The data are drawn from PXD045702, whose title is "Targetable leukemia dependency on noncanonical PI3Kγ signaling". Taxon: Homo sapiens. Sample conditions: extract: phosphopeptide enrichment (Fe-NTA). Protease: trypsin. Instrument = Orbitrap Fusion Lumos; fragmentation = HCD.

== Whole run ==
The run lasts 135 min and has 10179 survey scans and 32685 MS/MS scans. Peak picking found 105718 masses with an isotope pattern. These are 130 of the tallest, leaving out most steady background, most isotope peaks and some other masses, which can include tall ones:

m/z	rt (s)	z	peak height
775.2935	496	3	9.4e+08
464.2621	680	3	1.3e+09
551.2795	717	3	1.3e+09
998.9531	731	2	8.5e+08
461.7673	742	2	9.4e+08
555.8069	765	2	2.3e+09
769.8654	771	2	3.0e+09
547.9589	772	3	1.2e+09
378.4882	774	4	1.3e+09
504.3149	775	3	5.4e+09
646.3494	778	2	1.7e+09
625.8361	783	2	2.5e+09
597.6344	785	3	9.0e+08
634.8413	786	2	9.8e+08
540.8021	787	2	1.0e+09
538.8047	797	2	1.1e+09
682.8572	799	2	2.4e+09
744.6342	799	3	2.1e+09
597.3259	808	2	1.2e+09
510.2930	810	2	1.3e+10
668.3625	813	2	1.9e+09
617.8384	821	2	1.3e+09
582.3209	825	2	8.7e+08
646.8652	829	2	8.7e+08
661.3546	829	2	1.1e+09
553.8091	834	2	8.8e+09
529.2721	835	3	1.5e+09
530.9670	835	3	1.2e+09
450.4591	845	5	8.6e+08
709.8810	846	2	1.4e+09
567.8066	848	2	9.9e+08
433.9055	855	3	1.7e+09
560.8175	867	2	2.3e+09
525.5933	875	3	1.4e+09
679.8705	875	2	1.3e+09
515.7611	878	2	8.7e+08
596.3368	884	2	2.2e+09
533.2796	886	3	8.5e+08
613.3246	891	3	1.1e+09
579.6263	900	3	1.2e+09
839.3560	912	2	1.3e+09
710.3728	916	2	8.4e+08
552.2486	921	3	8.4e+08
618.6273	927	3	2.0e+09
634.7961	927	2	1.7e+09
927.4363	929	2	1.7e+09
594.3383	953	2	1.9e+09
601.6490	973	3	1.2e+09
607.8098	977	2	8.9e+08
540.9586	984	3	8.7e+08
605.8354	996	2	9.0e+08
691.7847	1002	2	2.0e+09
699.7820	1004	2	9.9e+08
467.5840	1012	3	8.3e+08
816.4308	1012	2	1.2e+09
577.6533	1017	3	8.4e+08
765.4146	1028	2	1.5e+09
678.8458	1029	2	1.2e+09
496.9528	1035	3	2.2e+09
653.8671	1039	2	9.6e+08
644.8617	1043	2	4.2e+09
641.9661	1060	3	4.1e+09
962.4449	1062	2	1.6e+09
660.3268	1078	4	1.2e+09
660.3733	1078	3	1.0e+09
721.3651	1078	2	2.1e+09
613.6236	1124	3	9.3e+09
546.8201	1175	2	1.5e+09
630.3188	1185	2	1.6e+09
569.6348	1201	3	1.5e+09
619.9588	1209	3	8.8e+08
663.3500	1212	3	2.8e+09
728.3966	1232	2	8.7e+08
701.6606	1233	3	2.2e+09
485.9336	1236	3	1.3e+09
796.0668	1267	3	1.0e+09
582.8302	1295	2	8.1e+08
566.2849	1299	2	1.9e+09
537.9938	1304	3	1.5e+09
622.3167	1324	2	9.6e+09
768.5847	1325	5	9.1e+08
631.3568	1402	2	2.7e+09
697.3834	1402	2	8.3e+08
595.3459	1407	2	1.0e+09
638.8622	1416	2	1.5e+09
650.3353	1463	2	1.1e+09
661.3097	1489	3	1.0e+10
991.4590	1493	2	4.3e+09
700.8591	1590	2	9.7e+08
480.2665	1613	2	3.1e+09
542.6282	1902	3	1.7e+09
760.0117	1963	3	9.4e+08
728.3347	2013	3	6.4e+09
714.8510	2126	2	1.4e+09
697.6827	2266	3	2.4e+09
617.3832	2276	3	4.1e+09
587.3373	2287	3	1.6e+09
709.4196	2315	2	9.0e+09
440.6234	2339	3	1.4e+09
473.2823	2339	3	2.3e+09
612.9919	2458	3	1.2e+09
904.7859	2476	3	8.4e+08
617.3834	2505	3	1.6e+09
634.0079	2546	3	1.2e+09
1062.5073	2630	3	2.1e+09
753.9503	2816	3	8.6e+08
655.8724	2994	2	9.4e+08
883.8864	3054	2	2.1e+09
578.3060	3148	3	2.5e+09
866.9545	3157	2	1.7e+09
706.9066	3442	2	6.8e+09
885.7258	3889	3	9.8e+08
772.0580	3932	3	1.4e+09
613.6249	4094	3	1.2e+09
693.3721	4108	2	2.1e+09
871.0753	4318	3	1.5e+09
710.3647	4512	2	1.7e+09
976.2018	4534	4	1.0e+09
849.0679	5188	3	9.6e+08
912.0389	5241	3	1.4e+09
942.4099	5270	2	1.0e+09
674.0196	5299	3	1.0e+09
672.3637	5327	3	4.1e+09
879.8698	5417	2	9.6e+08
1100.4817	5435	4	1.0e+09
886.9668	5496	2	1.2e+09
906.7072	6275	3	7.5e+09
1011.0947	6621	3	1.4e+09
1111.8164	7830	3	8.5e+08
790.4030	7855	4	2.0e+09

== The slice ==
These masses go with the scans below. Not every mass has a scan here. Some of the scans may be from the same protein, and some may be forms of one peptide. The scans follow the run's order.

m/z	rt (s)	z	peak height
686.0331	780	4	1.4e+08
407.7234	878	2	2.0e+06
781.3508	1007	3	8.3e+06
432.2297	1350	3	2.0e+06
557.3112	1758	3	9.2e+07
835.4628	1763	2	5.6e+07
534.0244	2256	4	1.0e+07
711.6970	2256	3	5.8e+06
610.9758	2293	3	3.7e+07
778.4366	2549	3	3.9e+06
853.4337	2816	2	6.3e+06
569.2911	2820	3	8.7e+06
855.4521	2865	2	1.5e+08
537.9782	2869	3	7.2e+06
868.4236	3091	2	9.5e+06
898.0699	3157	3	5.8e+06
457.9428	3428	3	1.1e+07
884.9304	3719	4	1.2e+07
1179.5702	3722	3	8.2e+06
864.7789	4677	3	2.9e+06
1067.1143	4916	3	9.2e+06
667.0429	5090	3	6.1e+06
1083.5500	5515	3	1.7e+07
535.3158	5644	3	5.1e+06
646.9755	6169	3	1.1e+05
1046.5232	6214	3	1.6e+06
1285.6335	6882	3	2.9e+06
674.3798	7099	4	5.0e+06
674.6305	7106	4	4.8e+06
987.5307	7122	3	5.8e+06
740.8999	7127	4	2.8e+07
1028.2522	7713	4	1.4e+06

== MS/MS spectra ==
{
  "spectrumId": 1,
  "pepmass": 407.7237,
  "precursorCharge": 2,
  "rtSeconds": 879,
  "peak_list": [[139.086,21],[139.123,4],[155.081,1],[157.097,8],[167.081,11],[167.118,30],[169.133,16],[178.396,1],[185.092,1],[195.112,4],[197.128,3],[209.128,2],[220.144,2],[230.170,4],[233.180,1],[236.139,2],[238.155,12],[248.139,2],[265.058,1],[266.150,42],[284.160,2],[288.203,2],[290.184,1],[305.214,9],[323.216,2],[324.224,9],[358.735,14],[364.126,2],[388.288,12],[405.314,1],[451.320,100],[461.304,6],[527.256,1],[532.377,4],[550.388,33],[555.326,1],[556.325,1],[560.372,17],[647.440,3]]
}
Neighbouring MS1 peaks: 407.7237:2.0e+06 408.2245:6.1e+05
Likeliest peptide: unknown

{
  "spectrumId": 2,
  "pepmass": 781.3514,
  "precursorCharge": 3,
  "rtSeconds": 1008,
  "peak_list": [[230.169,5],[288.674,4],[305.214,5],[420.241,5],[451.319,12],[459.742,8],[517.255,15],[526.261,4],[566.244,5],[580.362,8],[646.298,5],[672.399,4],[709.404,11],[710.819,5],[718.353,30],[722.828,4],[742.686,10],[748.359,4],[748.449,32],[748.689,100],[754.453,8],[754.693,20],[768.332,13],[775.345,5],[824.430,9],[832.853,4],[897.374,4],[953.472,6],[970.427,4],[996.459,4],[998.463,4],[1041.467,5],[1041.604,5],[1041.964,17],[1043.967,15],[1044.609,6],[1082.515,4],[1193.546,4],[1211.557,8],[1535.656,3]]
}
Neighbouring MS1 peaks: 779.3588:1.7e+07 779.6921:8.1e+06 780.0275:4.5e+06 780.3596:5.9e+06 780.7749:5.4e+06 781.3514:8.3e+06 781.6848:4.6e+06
Likeliest peptide: (tmtpro)-DRIC(cam)S(ph)DEEEDEEK(tmtpro), 99%
Peaks accounted for:
288.674: b2++
305.214: tag ion
420.241: b1+
451.319: y1+
459.742: b5-H3PO4++
517.255: b6-H3PO4++
566.244: b6++
580.362: y2+
646.298: b8-H3PO4++
672.399: b3-NH3+
709.404: y3+
710.819: b9-H3PO4++
748.689: precursor-H3PO4+++
768.332: b10-H3PO4++
775.345: precursor-H2O+++
824.430: y4+
832.853: b11-H3PO4++
897.374: b12-H3PO4++
953.472: y5+
1082.515: y6+
1193.546: y7-H2O+
1211.557: y7+
1535.656: b10-H3PO4+

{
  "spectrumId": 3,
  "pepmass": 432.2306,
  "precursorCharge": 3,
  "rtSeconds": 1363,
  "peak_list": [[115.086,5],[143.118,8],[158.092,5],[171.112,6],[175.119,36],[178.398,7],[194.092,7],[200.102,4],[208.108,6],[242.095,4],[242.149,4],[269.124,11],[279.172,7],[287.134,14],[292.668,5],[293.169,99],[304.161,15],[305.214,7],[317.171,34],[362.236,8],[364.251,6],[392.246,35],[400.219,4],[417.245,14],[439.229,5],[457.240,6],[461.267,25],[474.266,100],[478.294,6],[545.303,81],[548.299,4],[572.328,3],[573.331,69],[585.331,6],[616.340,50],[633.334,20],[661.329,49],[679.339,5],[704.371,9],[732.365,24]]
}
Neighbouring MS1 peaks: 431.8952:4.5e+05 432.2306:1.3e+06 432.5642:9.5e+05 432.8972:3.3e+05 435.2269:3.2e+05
Likeliest peptide: (tmtpro)-SS(-h2o)SMAAGLER, 55% or (tmtpro)-SSS(-h2o)MAAGLER, 30% or other, 15%
Localization is not certain.
Peaks accounted for (first sequence):
143.118: int(GL-CO)
158.092: y1-NH3+
171.112: int(GL)
175.119: y1+
200.102: int(AAG)
242.149: int(AGL)
287.134: y2-NH3+
304.161: y2+
305.214: tag ion
364.251: a1+
392.246: b1+
400.219: y3-NH3+
417.245: y3+
457.240: y4-NH3+
461.267: b2+
474.266: y4+
545.303: y5+
548.299: b3+
616.340: y6+
661.329: b4-H2O+
679.339: b4+
732.365: b5-H2O+

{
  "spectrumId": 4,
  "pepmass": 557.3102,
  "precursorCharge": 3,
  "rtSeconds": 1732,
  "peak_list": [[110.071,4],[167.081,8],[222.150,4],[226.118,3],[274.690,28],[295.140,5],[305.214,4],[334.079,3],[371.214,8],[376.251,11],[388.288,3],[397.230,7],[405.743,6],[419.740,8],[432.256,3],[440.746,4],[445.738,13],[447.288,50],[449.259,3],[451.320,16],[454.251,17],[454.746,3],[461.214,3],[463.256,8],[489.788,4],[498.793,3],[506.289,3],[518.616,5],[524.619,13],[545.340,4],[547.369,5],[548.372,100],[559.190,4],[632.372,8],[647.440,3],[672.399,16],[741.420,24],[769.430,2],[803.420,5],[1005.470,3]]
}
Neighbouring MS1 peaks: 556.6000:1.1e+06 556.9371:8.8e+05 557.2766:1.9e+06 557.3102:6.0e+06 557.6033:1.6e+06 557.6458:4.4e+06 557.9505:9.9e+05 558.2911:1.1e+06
Likeliest peptide: (tmtpro)-AAPQS(ph)PSVPK(tmtpro), 99%
Peaks accounted for:
226.118: int(PQ)
274.690: y2++
305.214: tag ion
376.251: b1+
447.288: b2+
451.320: y1+
548.372: y2+
647.440: y3+
672.399: b4+
741.420: b5-H3PO4+
1005.470: b7-H2O+

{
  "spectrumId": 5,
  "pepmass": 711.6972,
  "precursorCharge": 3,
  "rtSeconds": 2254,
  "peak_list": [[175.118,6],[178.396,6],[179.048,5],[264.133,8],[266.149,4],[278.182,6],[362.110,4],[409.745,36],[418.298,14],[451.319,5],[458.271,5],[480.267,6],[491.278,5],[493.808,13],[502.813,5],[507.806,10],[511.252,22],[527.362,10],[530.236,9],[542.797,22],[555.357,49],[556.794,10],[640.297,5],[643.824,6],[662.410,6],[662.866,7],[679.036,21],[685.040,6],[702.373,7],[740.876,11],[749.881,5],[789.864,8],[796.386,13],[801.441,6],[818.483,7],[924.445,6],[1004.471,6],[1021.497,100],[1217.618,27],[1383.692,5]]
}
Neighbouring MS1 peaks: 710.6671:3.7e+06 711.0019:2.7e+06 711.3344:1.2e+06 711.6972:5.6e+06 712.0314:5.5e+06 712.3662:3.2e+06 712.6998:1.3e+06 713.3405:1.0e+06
Likeliest peptide: (tmtpro)-LHPPS(ph)PVPQGVC(cam)PAHR, 99%
Peaks accounted for:
175.118: y1+
278.182: b2++
362.110: int(PPS(ph))
409.745: b5-H3PO4++
418.298: b1+
458.271: b6-H3PO4++
480.267: y4+
507.806: b7-H3PO4++
511.252: y9++
527.362: a2+
555.357: b2+
556.794: b7++
640.297: y5+
643.824: y12-H3PO4++
679.036: precursor-H3PO4+++
740.876: y14-H3PO4++
789.864: y14++
796.386: y7+
818.483: b5-H3PO4+
924.445: y8+
1004.471: y9-NH3+
1021.497: y9+
1217.618: y11+
1383.692: y13-H3PO4+

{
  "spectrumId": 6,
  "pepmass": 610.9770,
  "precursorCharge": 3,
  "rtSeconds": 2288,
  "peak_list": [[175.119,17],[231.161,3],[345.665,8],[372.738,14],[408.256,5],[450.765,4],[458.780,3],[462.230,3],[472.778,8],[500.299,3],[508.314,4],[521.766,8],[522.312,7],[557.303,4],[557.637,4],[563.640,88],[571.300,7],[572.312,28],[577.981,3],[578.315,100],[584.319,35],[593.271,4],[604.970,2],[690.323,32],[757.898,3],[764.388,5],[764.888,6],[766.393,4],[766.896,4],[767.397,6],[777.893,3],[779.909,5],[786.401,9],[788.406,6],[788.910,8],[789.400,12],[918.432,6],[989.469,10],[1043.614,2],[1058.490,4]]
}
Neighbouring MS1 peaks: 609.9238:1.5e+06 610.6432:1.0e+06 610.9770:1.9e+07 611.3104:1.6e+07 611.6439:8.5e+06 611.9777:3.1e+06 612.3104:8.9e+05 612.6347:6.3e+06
Likeliest peptide: (tmtpro)-RLTS(ph)AEVPMATDR, 90% or (tmtpro)-RLT(ph)SAEVPMATDR, 5%
Localization is not certain.
Peaks accounted for (first sequence):
175.119: y1+
231.161: b1++
345.665: y6++
372.738: b4-H3PO4++
408.256: b5-H3PO4++
462.230: y4+
472.778: b6-H3PO4++
521.766: b6++
522.312: b7-H3PO4++
571.300: b7++
578.315: precursor-H3PO4+++
593.271: y5+
604.970: precursor-H2O+++
690.323: y6+
779.909: b12-H3PO4++
918.432: y8+
989.469: y9+
1043.614: b7-H3PO4+
1058.490: y10-H3PO4+

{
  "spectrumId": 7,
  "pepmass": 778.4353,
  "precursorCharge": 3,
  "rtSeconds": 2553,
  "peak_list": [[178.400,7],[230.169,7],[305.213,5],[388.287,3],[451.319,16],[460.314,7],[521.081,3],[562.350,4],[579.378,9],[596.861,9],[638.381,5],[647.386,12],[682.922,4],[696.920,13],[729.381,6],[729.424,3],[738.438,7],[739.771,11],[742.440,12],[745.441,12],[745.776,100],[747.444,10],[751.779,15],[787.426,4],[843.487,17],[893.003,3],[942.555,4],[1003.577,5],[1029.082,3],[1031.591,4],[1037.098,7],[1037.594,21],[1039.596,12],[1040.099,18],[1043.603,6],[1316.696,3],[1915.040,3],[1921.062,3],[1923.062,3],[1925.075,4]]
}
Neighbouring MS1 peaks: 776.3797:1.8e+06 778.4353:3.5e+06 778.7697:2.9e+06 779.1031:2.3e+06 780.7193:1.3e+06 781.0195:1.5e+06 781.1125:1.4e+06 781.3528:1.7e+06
Likeliest peptide: (tmtpro)-K(tmtpro)LS(ph)SGETVTYQK(tmtpro), 98%
Peaks accounted for:
305.213: tag ion
451.319: y1+
460.314: b3-H3PO4++
562.350: y2-NH3+
579.378: y2+
596.861: b6-H3PO4++
647.386: b7-H3PO4++
696.920: b8-H3PO4++
742.440: y3+
745.776: precursor-H3PO4+++
747.444: b9-H3PO4++
787.426: b9-H2O++
843.487: y4+
893.003: b11-H3PO4++
942.555: y5+
1043.603: y6+
1316.696: y9+

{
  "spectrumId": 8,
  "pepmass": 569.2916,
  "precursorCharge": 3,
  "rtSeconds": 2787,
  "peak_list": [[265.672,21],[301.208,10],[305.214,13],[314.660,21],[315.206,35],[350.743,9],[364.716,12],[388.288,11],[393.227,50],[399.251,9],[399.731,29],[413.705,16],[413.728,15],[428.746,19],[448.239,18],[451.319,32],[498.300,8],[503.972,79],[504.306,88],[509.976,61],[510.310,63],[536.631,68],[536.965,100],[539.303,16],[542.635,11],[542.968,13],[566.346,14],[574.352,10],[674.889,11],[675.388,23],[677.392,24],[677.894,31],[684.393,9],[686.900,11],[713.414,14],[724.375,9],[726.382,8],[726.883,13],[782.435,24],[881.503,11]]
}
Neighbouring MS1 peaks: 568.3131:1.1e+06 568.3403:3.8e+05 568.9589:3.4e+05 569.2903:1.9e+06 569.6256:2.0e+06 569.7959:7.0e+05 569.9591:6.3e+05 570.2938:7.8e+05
Likeliest peptide: (tmtpro)-RS(ph)VVS(ph)FDK(tmtpro), 99%
Peaks accounted for:
265.672: b2-H3PO4++
305.214: tag ion
314.660: b2++
315.206: b3-H3PO4++
413.728: b4++
448.239: b5-H3PO4++
451.319: y1+
536.631: precursor-H3PO4+++
536.965: precursor-H3PO4+++ 13C
566.346: y2+
713.414: y3+
782.435: y4-H3PO4+
881.503: y5-H3PO4+

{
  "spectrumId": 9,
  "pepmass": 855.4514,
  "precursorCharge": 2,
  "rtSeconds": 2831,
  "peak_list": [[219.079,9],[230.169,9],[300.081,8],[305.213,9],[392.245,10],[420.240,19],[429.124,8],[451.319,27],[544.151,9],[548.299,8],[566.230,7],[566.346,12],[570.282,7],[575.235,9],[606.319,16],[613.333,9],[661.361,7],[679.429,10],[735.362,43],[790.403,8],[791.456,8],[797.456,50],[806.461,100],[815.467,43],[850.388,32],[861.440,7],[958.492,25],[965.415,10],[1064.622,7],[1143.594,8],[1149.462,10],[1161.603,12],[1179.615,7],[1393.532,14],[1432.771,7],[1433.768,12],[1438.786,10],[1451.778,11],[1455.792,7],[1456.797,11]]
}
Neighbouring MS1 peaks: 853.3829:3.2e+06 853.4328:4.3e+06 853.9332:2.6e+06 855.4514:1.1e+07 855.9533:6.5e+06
Likeliest peptide: (tmtpro)-SSS(ph)TGNLLDK(tmtpro), 60% or (tmtpro)-SS(ph)STGNLLDK(tmtpro), 35%
Localization is not certain.
Peaks accounted for (first sequence):
305.213: tag ion
392.245: b1+
451.319: y1+
548.299: b3-H3PO4+
566.346: y2+
679.429: y3+
806.461: precursor-H3PO4++
1064.622: y7+
1161.603: b9-H3PO4+

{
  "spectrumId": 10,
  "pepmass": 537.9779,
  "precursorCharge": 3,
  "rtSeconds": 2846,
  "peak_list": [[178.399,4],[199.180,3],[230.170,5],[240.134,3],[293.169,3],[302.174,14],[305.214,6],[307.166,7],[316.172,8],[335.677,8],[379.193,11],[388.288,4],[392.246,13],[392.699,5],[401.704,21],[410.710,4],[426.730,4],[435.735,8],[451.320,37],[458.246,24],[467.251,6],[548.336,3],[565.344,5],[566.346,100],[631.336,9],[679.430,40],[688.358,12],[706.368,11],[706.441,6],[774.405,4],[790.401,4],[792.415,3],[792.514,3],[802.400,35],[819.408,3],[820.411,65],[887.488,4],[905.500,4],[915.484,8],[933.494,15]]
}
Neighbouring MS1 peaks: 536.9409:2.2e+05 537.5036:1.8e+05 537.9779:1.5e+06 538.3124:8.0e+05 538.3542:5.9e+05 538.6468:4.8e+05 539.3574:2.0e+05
Likeliest peptide: (tmtpro)-SS(-h2o)STGNLLDK(tmtpro), 35% or (tmtpro)-SSS(-h2o)TGNLLDK(tmtpro), 35% or (tmtpro)-SSST(-h2o)GNLLDK(tmtpro), 15%
Localization is not certain.
Peaks accounted for (first sequence):
305.214: tag ion
392.246: b1+
451.320: y1+
548.336: y2-H2O+
566.346: y2+
631.336: b4-H2O+
679.430: y3+
688.358: b5-H2O+
706.368: b5+
792.415: a6+
792.514: y4+
802.400: b6-H2O+
820.411: b6+
905.500: a7+
915.484: b7-H2O+
933.494: b7+

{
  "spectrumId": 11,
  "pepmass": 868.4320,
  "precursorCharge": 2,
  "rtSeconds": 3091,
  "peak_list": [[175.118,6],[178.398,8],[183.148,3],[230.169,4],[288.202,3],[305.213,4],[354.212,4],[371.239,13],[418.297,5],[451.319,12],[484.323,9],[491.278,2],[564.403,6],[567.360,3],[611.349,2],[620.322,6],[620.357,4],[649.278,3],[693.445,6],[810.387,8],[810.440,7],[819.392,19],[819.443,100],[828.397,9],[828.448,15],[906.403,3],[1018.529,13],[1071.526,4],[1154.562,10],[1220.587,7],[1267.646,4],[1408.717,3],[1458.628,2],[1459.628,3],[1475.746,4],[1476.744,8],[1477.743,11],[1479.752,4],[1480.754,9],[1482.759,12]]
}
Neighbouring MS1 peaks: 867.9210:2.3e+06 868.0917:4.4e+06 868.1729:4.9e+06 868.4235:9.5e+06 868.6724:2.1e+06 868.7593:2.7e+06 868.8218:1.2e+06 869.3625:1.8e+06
Likeliest peptide: (tmtpro)-LSDSYSNT(ph)LPVR, 90%
Peaks accounted for:
175.118: y1+
305.213: tag ion
354.212: y3-NH3+
371.239: y3+
418.297: b1+
484.323: y4+
567.360: y5-H3PO4+
620.357: b3+
819.443: precursor-H3PO4++
1018.529: y9-H3PO4+
1071.526: b7+
1154.562: b8-H3PO4+
1220.587: y11-H3PO4+
1267.646: b9-H3PO4+

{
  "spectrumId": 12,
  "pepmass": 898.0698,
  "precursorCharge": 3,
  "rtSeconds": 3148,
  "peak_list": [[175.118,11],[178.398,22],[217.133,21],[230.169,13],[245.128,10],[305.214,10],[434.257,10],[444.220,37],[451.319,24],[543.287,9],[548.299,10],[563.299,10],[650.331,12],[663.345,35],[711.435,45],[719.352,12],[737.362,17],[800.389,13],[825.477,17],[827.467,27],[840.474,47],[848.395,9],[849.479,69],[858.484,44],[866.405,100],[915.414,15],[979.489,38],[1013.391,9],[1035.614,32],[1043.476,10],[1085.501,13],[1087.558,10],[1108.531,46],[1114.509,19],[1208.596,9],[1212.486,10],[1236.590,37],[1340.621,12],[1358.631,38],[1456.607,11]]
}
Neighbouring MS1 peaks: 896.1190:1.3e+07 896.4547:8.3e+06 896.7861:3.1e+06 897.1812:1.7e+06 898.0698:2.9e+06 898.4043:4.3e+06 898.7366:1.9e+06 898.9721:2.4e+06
Likeliest peptide: (tmtpro)-EESSELEQPFAQDTS(ph)SVGPDR, 55% or (tmtpro)-EESSELEQPFAQDTSS(ph)VGPDR, 30% or (tmtpro)-EESSELEQPFAQDT(ph)SSVGPDR, 15%
Localization is not certain.
Peaks accounted for (first sequence):
175.118: y1+
217.133: int(PF-CO)
245.128: int(PF)
305.214: tag ion
434.257: b1+
444.220: y4+
543.287: y5+
563.299: b2+
650.331: b3+
719.352: b4-H2O+
737.362: b4+
800.389: y8-H3PO4+
848.395: b5-H2O+
866.405: b5+
915.414: y9-H3PO4+
979.489: b6+
1013.391: y9+
1043.476: y10-H3PO4+
1108.531: b7+
1114.509: y11-H3PO4+
1208.596: a8+
1212.486: y11+
1236.590: b8+
1358.631: y13-H3PO4+
1456.607: y13+

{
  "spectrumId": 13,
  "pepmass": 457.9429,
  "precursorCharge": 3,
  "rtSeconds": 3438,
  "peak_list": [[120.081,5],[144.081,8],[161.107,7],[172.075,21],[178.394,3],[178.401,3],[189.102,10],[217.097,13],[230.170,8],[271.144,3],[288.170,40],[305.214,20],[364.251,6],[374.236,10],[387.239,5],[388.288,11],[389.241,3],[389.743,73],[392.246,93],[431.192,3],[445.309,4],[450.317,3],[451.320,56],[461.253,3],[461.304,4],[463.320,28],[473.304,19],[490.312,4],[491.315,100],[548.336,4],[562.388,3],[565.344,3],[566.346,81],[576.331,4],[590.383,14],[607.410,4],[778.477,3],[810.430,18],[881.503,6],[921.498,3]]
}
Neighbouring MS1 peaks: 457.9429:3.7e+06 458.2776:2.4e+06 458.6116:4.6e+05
Likeliest peptide: (tmtpro)-SVVS(-h2o)FDK(tmtpro), 90%
Peaks accounted for:
120.081: immonium F
189.102: int(S(-h2o)F-CO)
217.097: int(S(-h2o)F)
305.214: tag ion
364.251: a1+
392.246: b1+
431.192: int(VS(-h2o)FD)
451.320: y1+
463.320: a2+
473.304: b2-H2O+
491.315: b2+
548.336: y2-H2O+
562.388: a3+
566.346: y2+
590.383: b3+
881.503: y5+
921.498: b6+

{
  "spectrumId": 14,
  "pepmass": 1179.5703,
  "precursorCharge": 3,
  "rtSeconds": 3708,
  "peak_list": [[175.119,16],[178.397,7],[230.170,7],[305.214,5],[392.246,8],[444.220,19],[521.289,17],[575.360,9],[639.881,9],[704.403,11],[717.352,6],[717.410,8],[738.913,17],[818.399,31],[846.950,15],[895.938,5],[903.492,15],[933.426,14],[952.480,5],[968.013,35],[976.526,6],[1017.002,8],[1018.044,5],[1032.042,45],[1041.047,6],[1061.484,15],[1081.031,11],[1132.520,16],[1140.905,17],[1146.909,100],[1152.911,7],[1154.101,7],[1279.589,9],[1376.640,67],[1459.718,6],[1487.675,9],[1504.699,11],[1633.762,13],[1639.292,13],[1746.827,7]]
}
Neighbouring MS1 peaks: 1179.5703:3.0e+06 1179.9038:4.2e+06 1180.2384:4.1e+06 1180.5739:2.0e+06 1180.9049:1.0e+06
Likeliest peptide: (tmtpro)-SEPVK(tmtpro)EES(ph)SELEQPFAQDTSSVGPDR, 95%
Peaks accounted for:
175.119: y1+
305.214: tag ion
392.246: b1+
444.220: y4+
521.289: b2+
575.360: b5++
639.881: b6++
704.403: b7++
717.352: y7+
717.410: b4+
738.913: b8-H3PO4++
818.399: y8+
846.950: b10-H3PO4++
895.938: b10++
903.492: b11-H3PO4++
933.426: y9+
952.480: b11++
968.013: b12-H3PO4++
1017.002: b12++
1032.042: b13-H3PO4++
1061.484: y10+
1081.031: b13++
1132.520: y11+
1146.909: precursor-H3PO4+++
1154.101: b15-H3PO4++
1279.589: y12+
1376.640: y13+
1459.718: y24-H3PO4++
1487.675: y14-NH3+
1504.699: y14+
1746.827: y16+

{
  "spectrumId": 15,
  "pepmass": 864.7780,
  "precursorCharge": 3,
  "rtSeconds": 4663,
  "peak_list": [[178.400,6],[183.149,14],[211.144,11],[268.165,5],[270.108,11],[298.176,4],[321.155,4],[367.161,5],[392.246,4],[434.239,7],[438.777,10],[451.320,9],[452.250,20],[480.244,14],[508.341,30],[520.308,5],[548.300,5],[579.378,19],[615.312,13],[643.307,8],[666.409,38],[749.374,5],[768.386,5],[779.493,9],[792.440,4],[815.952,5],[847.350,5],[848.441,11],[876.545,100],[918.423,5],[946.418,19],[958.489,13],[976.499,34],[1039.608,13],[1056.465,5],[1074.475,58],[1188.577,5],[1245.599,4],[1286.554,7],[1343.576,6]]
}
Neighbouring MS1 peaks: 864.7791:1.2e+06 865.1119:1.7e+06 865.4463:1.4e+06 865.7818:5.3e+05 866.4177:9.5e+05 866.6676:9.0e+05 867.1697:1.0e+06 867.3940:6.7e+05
Likeliest peptide: (tmtpro)-SSS(ph)GSGVQPDGPLYPLSAGK(tmtpro), 35% or (tmtpro)-SS(ph)SGSGVQPDGPLYPLSAGK(tmtpro), 35% or (tmtpro)-SSSGS(ph)GVQPDGPLYPLSAGK(tmtpro), 25%
Localization is not certain.
Peaks accounted for (first sequence):
183.149: int(PL-CO)
211.144: int(PL)
268.165: int(GPL)
270.108: int(PDG)
298.176: int(PLS)
367.161: int(PDGP)
392.246: b1+
438.777: y6++
451.320: y1+
480.244: int(PDGPL)
508.341: y2+
520.308: y7++
548.300: b3-H3PO4+
579.378: y3+
643.307: int(PDGPLY)
666.409: y4+
749.374: b6-H3PO4+
779.493: y5+
847.350: b6+
848.441: b7-H3PO4+
876.545: y6+
918.423: a7+
946.418: b7+
976.499: b8-H3PO4+
1039.608: y7+
1056.465: b8-H2O+
1074.475: b8+
1188.577: b10-H3PO4+
1245.599: b11-H3PO4+
1286.554: b10+
1343.576: b11+

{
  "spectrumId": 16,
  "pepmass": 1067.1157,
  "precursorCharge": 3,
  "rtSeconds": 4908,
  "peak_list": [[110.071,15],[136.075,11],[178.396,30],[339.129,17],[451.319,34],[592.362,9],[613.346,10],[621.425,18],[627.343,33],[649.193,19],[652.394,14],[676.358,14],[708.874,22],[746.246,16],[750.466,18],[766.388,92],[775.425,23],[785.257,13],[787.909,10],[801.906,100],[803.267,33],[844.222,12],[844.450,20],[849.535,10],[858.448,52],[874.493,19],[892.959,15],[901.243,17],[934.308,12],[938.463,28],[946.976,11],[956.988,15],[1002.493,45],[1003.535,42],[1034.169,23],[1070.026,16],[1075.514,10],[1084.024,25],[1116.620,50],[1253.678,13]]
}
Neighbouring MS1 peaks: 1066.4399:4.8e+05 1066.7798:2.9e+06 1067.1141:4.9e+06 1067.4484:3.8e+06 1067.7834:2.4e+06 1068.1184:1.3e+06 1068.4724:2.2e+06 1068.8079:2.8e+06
Likeliest peptide: unassigned

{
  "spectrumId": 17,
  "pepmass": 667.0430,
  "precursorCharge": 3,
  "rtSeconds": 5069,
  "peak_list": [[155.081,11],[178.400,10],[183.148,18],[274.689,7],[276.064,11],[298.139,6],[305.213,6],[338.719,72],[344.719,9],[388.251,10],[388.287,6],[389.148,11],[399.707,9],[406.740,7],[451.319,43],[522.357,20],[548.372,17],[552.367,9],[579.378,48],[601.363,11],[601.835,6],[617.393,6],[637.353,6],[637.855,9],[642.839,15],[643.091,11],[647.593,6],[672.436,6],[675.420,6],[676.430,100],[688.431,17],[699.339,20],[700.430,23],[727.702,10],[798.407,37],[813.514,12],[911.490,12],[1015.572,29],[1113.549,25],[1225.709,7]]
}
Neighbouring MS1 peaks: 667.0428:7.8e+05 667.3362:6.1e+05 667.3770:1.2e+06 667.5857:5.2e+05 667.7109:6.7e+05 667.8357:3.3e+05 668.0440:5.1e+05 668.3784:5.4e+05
Likeliest peptide: (tmtpro)-S(ph)NLVISDPIPGAK(tmtpro), 99%
Peaks accounted for:
155.081: int(PG)
305.213: tag ion
338.719: y4++
451.319: y1+
522.357: y2+
579.378: y3+
601.363: y9++
676.430: y4+
699.339: b3+
700.430: b4-H3PO4+
798.407: b4+
813.514: b5-H3PO4+
911.490: b5+
1015.572: b7-H3PO4+
1113.549: b7+
1225.709: b9-H3PO4+

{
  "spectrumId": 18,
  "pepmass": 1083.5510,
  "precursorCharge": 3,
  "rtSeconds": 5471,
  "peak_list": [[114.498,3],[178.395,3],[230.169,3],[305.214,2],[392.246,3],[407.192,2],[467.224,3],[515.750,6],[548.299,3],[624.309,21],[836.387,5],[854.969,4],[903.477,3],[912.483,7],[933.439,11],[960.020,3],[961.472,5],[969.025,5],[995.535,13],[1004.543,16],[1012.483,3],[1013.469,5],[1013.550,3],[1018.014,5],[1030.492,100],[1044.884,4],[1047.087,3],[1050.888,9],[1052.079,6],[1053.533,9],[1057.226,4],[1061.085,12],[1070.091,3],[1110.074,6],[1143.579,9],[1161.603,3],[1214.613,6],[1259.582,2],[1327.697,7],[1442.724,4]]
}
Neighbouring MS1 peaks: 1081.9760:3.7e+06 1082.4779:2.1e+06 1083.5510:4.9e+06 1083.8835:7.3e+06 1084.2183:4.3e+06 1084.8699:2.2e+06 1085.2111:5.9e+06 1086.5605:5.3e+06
Likeliest peptide: (tmtpro)-SSS(ph)TGNLLDK(tmtpro)DDLAIPPPDYGAASR, 40% or (tmtpro)-SS(ph)STGNLLDK(tmtpro)DDLAIPPPDYGAASR, 35% or (tmtpro)-SSST(ph)GNLLDK(tmtpro)DDLAIPPPDYGAASR, 10% or other, 15%
Localization is not certain.
Peaks accounted for (first sequence):
305.214: tag ion
392.246: b1+
407.192: int(PPPD)
467.224: y9++
515.750: y10++
548.299: b3-H3PO4+
624.309: y6+
836.387: y8+
854.969: b11-H3PO4++
912.483: b12-H3PO4++
933.439: y9+
961.472: b12++
969.025: b13-H3PO4++
995.535: y16++
1004.543: b14-H3PO4++
1012.483: y10-H2O+
1013.469: b7-H2O+
1018.014: b13++
1030.492: y10+
1050.888: precursor-H3PO4+++
1053.533: b14++
1061.085: b15-H3PO4++
1110.074: b15++
1143.579: y11+
1161.603: b9-H3PO4+
1214.613: y12+
1259.582: b9+
1327.697: y13+
1442.724: y14+

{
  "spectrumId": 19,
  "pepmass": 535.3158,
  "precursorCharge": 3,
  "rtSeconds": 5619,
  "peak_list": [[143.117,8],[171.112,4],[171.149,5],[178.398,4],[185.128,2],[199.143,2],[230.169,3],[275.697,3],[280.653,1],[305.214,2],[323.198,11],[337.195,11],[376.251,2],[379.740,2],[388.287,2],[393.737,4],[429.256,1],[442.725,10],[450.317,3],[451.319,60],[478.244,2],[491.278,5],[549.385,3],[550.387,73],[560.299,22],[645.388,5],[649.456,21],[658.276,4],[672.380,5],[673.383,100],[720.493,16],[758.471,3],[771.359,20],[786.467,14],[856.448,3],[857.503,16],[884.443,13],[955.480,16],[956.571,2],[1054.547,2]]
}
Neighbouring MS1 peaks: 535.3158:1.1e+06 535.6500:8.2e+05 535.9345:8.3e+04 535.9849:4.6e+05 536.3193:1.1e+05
Likeliest peptide: (tmtpro)-ADS(ph)LLAVVK(tmtpro), 99%
Peaks accounted for:
143.117: int(AV-CO)
171.112: int(AV)
171.149: int(VV-CO)
185.128: int(LA)
199.143: int(VV)
275.697: y2++
305.214: tag ion
376.251: b1+
451.319: y1+
491.278: b2+
550.387: y2+
560.299: b3-H3PO4+
649.456: y3+
658.276: b3+
673.383: b4-H3PO4+
720.493: y4+
771.359: b4+
786.467: b5-H3PO4+
856.448: a5+
857.503: b6-H3PO4+
884.443: b5+
955.480: b6+
956.571: b7-H3PO4+
1054.547: b7+

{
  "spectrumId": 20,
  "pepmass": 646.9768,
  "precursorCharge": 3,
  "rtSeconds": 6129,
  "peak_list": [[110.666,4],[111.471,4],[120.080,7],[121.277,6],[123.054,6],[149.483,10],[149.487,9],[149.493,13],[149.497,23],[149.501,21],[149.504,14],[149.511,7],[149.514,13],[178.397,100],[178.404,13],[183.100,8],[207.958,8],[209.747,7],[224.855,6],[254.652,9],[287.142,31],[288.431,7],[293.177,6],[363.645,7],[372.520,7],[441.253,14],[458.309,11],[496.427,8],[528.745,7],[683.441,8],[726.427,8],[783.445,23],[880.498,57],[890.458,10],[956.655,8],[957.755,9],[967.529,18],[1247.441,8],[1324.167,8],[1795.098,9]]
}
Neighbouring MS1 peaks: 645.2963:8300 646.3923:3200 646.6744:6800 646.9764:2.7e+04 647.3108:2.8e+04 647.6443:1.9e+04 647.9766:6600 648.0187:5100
Likeliest peptide: (ac)-MLVGS(ph)QSFSPGGPNGIIR, 45% or (ac)-MLVGSQS(ph)FSPGGPNGIIR, 35% or other, 20%
Localization is not certain.
Peaks accounted for (first sequence):
120.080: immonium F
287.142: b2+
458.309: y4+
726.427: y7+
783.445: y8+
880.498: y9+
967.529: y10+

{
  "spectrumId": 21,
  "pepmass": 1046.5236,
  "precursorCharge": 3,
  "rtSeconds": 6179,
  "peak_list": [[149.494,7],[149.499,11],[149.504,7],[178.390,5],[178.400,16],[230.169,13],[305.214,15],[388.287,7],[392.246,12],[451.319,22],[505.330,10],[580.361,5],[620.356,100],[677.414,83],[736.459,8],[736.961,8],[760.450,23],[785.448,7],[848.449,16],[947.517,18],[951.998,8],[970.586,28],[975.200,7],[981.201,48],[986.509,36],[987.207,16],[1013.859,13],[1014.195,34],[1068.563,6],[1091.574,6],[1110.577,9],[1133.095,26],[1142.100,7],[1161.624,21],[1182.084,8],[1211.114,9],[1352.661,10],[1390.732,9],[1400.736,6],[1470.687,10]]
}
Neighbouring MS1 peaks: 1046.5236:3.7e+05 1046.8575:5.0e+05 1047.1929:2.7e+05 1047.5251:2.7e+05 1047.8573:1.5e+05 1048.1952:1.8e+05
Likeliest peptide: (tmtpro)-SLDPMVYMNDK(tmtpro)S(ph)PLT(ph)PEK(tmtpro), 99%
Peaks accounted for:
305.214: tag ion
392.246: b1+
451.319: y1+
505.330: b2+
580.361: y2+
620.356: b3+
677.414: y3+
760.450: y4-H3PO4+
785.448: y8-H3PO4++
848.449: b5+
947.517: b6+
951.998: b11++
970.586: y6-H3PO4+
986.509: b12-H3PO4++
1013.859: precursor-H3PO4+++
1014.195: precursor-H3PO4+++ 13C
1068.563: y6+
1091.574: b14-H3PO4++
1110.577: b7+
1182.084: b15-H3PO4++
1470.687: b10+

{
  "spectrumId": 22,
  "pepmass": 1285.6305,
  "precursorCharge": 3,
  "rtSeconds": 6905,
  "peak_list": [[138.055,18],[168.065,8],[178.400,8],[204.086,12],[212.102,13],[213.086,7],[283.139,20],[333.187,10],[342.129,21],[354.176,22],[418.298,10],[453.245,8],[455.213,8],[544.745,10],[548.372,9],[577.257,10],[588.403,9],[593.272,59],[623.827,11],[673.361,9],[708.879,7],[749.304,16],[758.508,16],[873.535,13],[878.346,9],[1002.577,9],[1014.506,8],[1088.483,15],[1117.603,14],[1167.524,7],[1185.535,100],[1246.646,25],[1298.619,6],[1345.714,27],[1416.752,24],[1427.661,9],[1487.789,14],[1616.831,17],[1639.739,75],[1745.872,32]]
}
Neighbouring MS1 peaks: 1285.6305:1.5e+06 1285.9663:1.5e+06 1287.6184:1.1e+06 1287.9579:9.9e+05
Likeliest peptide: (tmtpro)-LGLHPAGATAHAC(cam)RGMTS(ph)IRARPGLTS(ph)AM(ox)LGSR, 10% or (tmtpro)-LGLHPAGATAHAC(cam)RGMTS(ph)IRARPGLTSAM(ox)LGS(ph)R, 10% or (tmtpro)-LGLHPAGAT(ph)AHAC(cam)RGMTSIRARPGLTS(ph)AM(ox)LGSR, 5% or (tmtpro)-LGLHPAGAT(ph)AHAC(cam)RGMTSIRARPGLTSAM(ox)LGS(ph)R, 5% or other, 70%
Localization is not certain.
Peaks accounted for (first sequence):
418.298: b1+
544.745: y10++
588.403: b3+
593.272: y11++
1088.483: y10+
1167.524: y11-H2O+
1185.535: y11+

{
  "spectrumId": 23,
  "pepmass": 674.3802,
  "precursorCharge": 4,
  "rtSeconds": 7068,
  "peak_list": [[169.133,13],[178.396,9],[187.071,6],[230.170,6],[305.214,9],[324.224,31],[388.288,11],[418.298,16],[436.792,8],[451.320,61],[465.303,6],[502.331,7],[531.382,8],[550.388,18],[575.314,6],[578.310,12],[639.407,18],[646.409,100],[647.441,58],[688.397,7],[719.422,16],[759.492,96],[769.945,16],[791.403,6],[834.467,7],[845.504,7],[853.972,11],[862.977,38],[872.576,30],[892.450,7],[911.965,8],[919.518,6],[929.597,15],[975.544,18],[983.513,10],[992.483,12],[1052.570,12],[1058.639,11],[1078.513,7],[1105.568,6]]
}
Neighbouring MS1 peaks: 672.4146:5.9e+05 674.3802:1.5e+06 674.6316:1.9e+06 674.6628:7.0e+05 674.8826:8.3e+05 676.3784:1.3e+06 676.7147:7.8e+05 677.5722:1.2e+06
Likeliest peptide: (tmtpro)-ILDILGETC(cam)K(tmtpro)S(ph)EPVK(tmtpro), 99%
Peaks accounted for:
187.071: int(GE)
305.214: tag ion
324.224: y3++
418.298: b1+
451.320: y1+
531.382: b2+
550.388: y2+
639.407: y6-H3PO4++
646.409: b3+
647.441: y3+
688.397: y6++
719.422: y7-H3PO4++
759.492: b4+
769.945: y8-H3PO4++
834.467: y9-H3PO4++
845.504: y5-H3PO4+
862.977: y10-H3PO4++
872.576: b5+
911.965: y10++
919.518: y11-H3PO4++
929.597: b6+
975.544: b12-H3PO4++
1058.639: b7+

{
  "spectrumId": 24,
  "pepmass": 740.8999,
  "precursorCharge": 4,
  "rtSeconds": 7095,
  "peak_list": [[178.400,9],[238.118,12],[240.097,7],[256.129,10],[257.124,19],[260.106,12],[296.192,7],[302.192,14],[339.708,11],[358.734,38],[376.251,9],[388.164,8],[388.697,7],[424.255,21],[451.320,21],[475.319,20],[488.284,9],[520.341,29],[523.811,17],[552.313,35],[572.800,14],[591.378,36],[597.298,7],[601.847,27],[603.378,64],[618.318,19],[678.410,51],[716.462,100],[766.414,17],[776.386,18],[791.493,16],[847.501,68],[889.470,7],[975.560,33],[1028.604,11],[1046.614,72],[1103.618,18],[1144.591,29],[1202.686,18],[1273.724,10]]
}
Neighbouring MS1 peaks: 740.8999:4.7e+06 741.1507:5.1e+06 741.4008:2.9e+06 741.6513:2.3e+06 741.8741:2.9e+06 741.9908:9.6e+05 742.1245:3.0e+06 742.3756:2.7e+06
Likeliest peptide: (tmtpro)-AVQLMQQVASNGATLPSALSAS(ph)K(tmtpro), 99%
Peaks accounted for:
238.118: int(PSA-H2O)
256.129: int(PSA)
257.124: int(QQ)
260.106: int(MQ)
296.192: y3-H3PO4++
339.708: y4-H3PO4++
376.251: b1+
388.164: int(MQQ)
388.697: y4++
451.320: y1+
475.319: b2+
520.341: y2-H3PO4+
523.811: y8-H3PO4++
572.800: y8++
591.378: y3-H3PO4+
603.378: b3+
618.318: y2+
678.410: y4-H3PO4+
716.462: b4+
776.386: y4+
791.493: y5-H3PO4+
847.501: b5+
889.470: y5+
975.560: b6+
1046.614: y8-H3PO4+
1103.618: b7+
1144.591: y8+
1202.686: b8+
1273.724: b9+

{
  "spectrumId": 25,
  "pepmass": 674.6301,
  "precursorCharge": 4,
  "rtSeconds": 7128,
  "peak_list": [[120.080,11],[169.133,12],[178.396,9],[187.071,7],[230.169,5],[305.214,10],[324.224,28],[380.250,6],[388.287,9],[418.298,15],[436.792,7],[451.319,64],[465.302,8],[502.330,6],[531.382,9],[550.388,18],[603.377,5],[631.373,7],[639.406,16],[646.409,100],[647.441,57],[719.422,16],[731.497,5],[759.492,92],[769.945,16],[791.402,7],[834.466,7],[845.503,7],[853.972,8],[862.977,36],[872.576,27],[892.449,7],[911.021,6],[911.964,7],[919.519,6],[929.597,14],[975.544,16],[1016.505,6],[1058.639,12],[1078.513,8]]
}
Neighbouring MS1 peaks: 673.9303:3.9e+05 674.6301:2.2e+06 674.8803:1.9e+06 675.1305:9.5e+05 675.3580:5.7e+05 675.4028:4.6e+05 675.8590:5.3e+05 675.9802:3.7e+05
Likeliest peptide: (tmtpro)-ILDILGETC(cam)K(tmtpro)S(ph)EPVK(tmtpro) selected as M+1, 99%
Peaks accounted for:
187.071: int(GE)
305.214: tag ion
324.224: y3++
418.298: b1+
451.319: y1+
531.382: b2+
550.388: y2+
639.406: y6-H3PO4++
646.409: b3+
647.441: y3+
719.422: y7-H3PO4++
731.497: a4+
759.492: b4+
769.945: y8-H3PO4++
834.466: y9-H3PO4++
845.503: y5-H3PO4+
862.977: y10-H3PO4++
872.576: b5+
911.021: b11-H3PO4++
911.964: y10++
919.519: y11-H3PO4++
929.597: b6+
975.544: b12-H3PO4++
1058.639: b7+

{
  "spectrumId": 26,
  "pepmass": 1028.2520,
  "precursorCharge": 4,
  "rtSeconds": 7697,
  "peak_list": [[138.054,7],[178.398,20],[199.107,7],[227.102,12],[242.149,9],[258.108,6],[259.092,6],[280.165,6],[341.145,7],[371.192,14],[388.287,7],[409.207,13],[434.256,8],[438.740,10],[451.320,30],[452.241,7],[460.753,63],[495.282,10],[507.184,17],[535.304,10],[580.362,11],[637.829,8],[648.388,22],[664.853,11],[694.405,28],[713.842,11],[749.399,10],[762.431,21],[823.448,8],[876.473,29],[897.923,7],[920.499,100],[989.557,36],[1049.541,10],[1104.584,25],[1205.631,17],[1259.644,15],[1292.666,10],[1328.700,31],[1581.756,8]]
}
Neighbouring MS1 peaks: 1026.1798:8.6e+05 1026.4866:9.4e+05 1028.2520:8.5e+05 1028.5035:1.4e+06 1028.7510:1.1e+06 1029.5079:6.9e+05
Likeliest peptide: (tmtpro)-ETINNLDTSSSDFTILQEIEEPS(ph)LEPENEK(tmtpro), 99%
Peaks accounted for:
199.107: int(EP-CO)
227.102: int(EP)
242.149: int(LQ)
258.108: int(QE)
259.092: int(EE)
341.145: int(PEN)
371.192: int(LQE)
434.256: b1+
451.320: y1+
452.241: y5-NH3++
460.753: y5++
507.184: int(EPS(ph)L)
535.304: b2+
580.362: y2+
648.388: b3+
664.853: y9-H3PO4++
694.405: y3+
713.842: y9++
762.431: b4+
823.448: y4+
876.473: b5+
920.499: y5+
989.557: b6+
1049.541: y6+
1104.584: b7+
1205.631: b8+
1292.666: b9+
1328.700: y9-H3PO4+
1581.756: b12+

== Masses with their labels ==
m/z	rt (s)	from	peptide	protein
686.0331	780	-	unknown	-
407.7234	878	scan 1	unknown	-
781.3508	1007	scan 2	(tmtpro)-DRIC(cam)S(ph)DEEEDEEK(tmtpro)	UBN1
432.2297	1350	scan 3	(tmtpro)-SS(-h2o)SMAAGLER (site uncertain)	BAIAP2
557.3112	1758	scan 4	(tmtpro)-AAPQS(ph)PSVPK(tmtpro)	NUP155
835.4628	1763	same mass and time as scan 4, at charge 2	(tmtpro)-AAPQS(ph)PSVPK(tmtpro)	NUP155
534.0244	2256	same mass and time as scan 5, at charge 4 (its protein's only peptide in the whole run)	(tmtpro)-LHPPS(ph)PVPQGVC(cam)PAHR	TRIM11 (rests on one peptide)
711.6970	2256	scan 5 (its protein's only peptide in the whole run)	(tmtpro)-LHPPS(ph)PVPQGVC(cam)PAHR	TRIM11 (rests on one peptide)
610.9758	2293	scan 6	(tmtpro)-RLTS(ph)AEVPMATDR (site uncertain)	RIPOR2
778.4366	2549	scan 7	(tmtpro)-K(tmtpro)LS(ph)SGETVTYQK(tmtpro)	USP45
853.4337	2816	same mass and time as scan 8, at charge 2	(tmtpro)-RS(ph)VVS(ph)FDK(tmtpro)	SAFB
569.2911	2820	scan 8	(tmtpro)-RS(ph)VVS(ph)FDK(tmtpro)	SAFB
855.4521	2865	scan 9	(tmtpro)-SSS(ph)TGNLLDK(tmtpro) (site uncertain)	BAIAP2
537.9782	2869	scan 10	(tmtpro)-SS(-h2o)STGNLLDK(tmtpro) (site uncertain)	BAIAP2
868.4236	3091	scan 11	(tmtpro)-LSDSYSNT(ph)LPVR	BAIAP2
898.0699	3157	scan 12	(tmtpro)-EESSELEQPFAQDTS(ph)SVGPDR (site uncertain)	SAFB (or a close relative)
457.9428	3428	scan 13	(tmtpro)-SVVS(-h2o)FDK(tmtpro)	SAFB
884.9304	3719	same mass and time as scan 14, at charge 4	(tmtpro)-SEPVK(tmtpro)EES(ph)SELEQPFAQDTSSVGPDR	SAFB (or a close relative)
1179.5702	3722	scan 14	(tmtpro)-SEPVK(tmtpro)EES(ph)SELEQPFAQDTSSVGPDR	SAFB (or a close relative)
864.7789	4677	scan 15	(tmtpro)-SSS(ph)GSGVQPDGPLYPLSAGK(tmtpro) (site uncertain)	USP45
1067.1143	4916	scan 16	unknown	-
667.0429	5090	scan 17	(tmtpro)-S(ph)NLVISDPIPGAK(tmtpro)	BAIAP2
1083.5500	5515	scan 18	(tmtpro)-SSS(ph)TGNLLDK(tmtpro)DDLAIPPPDYGAASR (site uncertain)	BAIAP2
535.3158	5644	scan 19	(tmtpro)-ADS(ph)LLAVVK(tmtpro)	SAFB (or a close relative)
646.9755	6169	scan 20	(ac)-MLVGS(ph)QSFSPGGPNGIIR (site uncertain)	RIPOR2
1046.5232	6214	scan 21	(tmtpro)-SLDPMVYMNDK(tmtpro)S(ph)PLT(ph)PEK(tmtpro)	PTK2B
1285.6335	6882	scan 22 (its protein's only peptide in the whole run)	(tmtpro)-LGLHPAGATAHAC(cam)RGMTS(ph)IRARPGLTS(ph)AM(ox)LGSR (only a guess)	COQ2, if the peptide is right (rests on one peptide)
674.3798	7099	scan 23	(tmtpro)-ILDILGETC(cam)K(tmtpro)S(ph)EPVK(tmtpro)	SAFB (or a close relative)
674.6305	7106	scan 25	(tmtpro)-ILDILGETC(cam)K(tmtpro)S(ph)EPVK(tmtpro) selected as M+1	SAFB (or a close relative)
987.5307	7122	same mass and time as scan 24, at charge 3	(tmtpro)-AVQLMQQVASNGATLPSALSAS(ph)K(tmtpro)	BAIAP2
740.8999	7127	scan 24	(tmtpro)-AVQLMQQVASNGATLPSALSAS(ph)K(tmtpro)	BAIAP2
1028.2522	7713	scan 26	(tmtpro)-ETINNLDTSSSDFTILQEIEEPS(ph)LEPENEK(tmtpro)	SAFB

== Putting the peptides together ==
- Scans 3, 9, 10, 11, 17, 18 and 24: 6 peptides of BAR/IMD domain-containing adapter protein 2 (BAIAP2, Q9UQB8). These scans cover residues 240-275, 333-344, 364-373 and 452-476 of its 552 residues.
- Scans 6 and 20: 2 peptides of Rho family-interacting cell polarization regulator 2 (RIPOR2, Q9Y4F9). These scans cover residues 1-18 and 570-582 of its 1068 residues.
- Scans 7 and 15: 2 peptides of Ubiquitin carboxyl-terminal hydrolase 45 (USP45, Q70EL2). These scans cover residues 448-459 and 522-541 of its 814 residues.
- Scans 8, 12, 13, 14, 19, 23, 25 and 26: 7 peptides of Scaffold attachment factor B1 (SAFB, Q15424). These scans cover residues 187-252, 286-294 and 600-607 of its 915 residues. 4 of the peptides could also come from a close relative.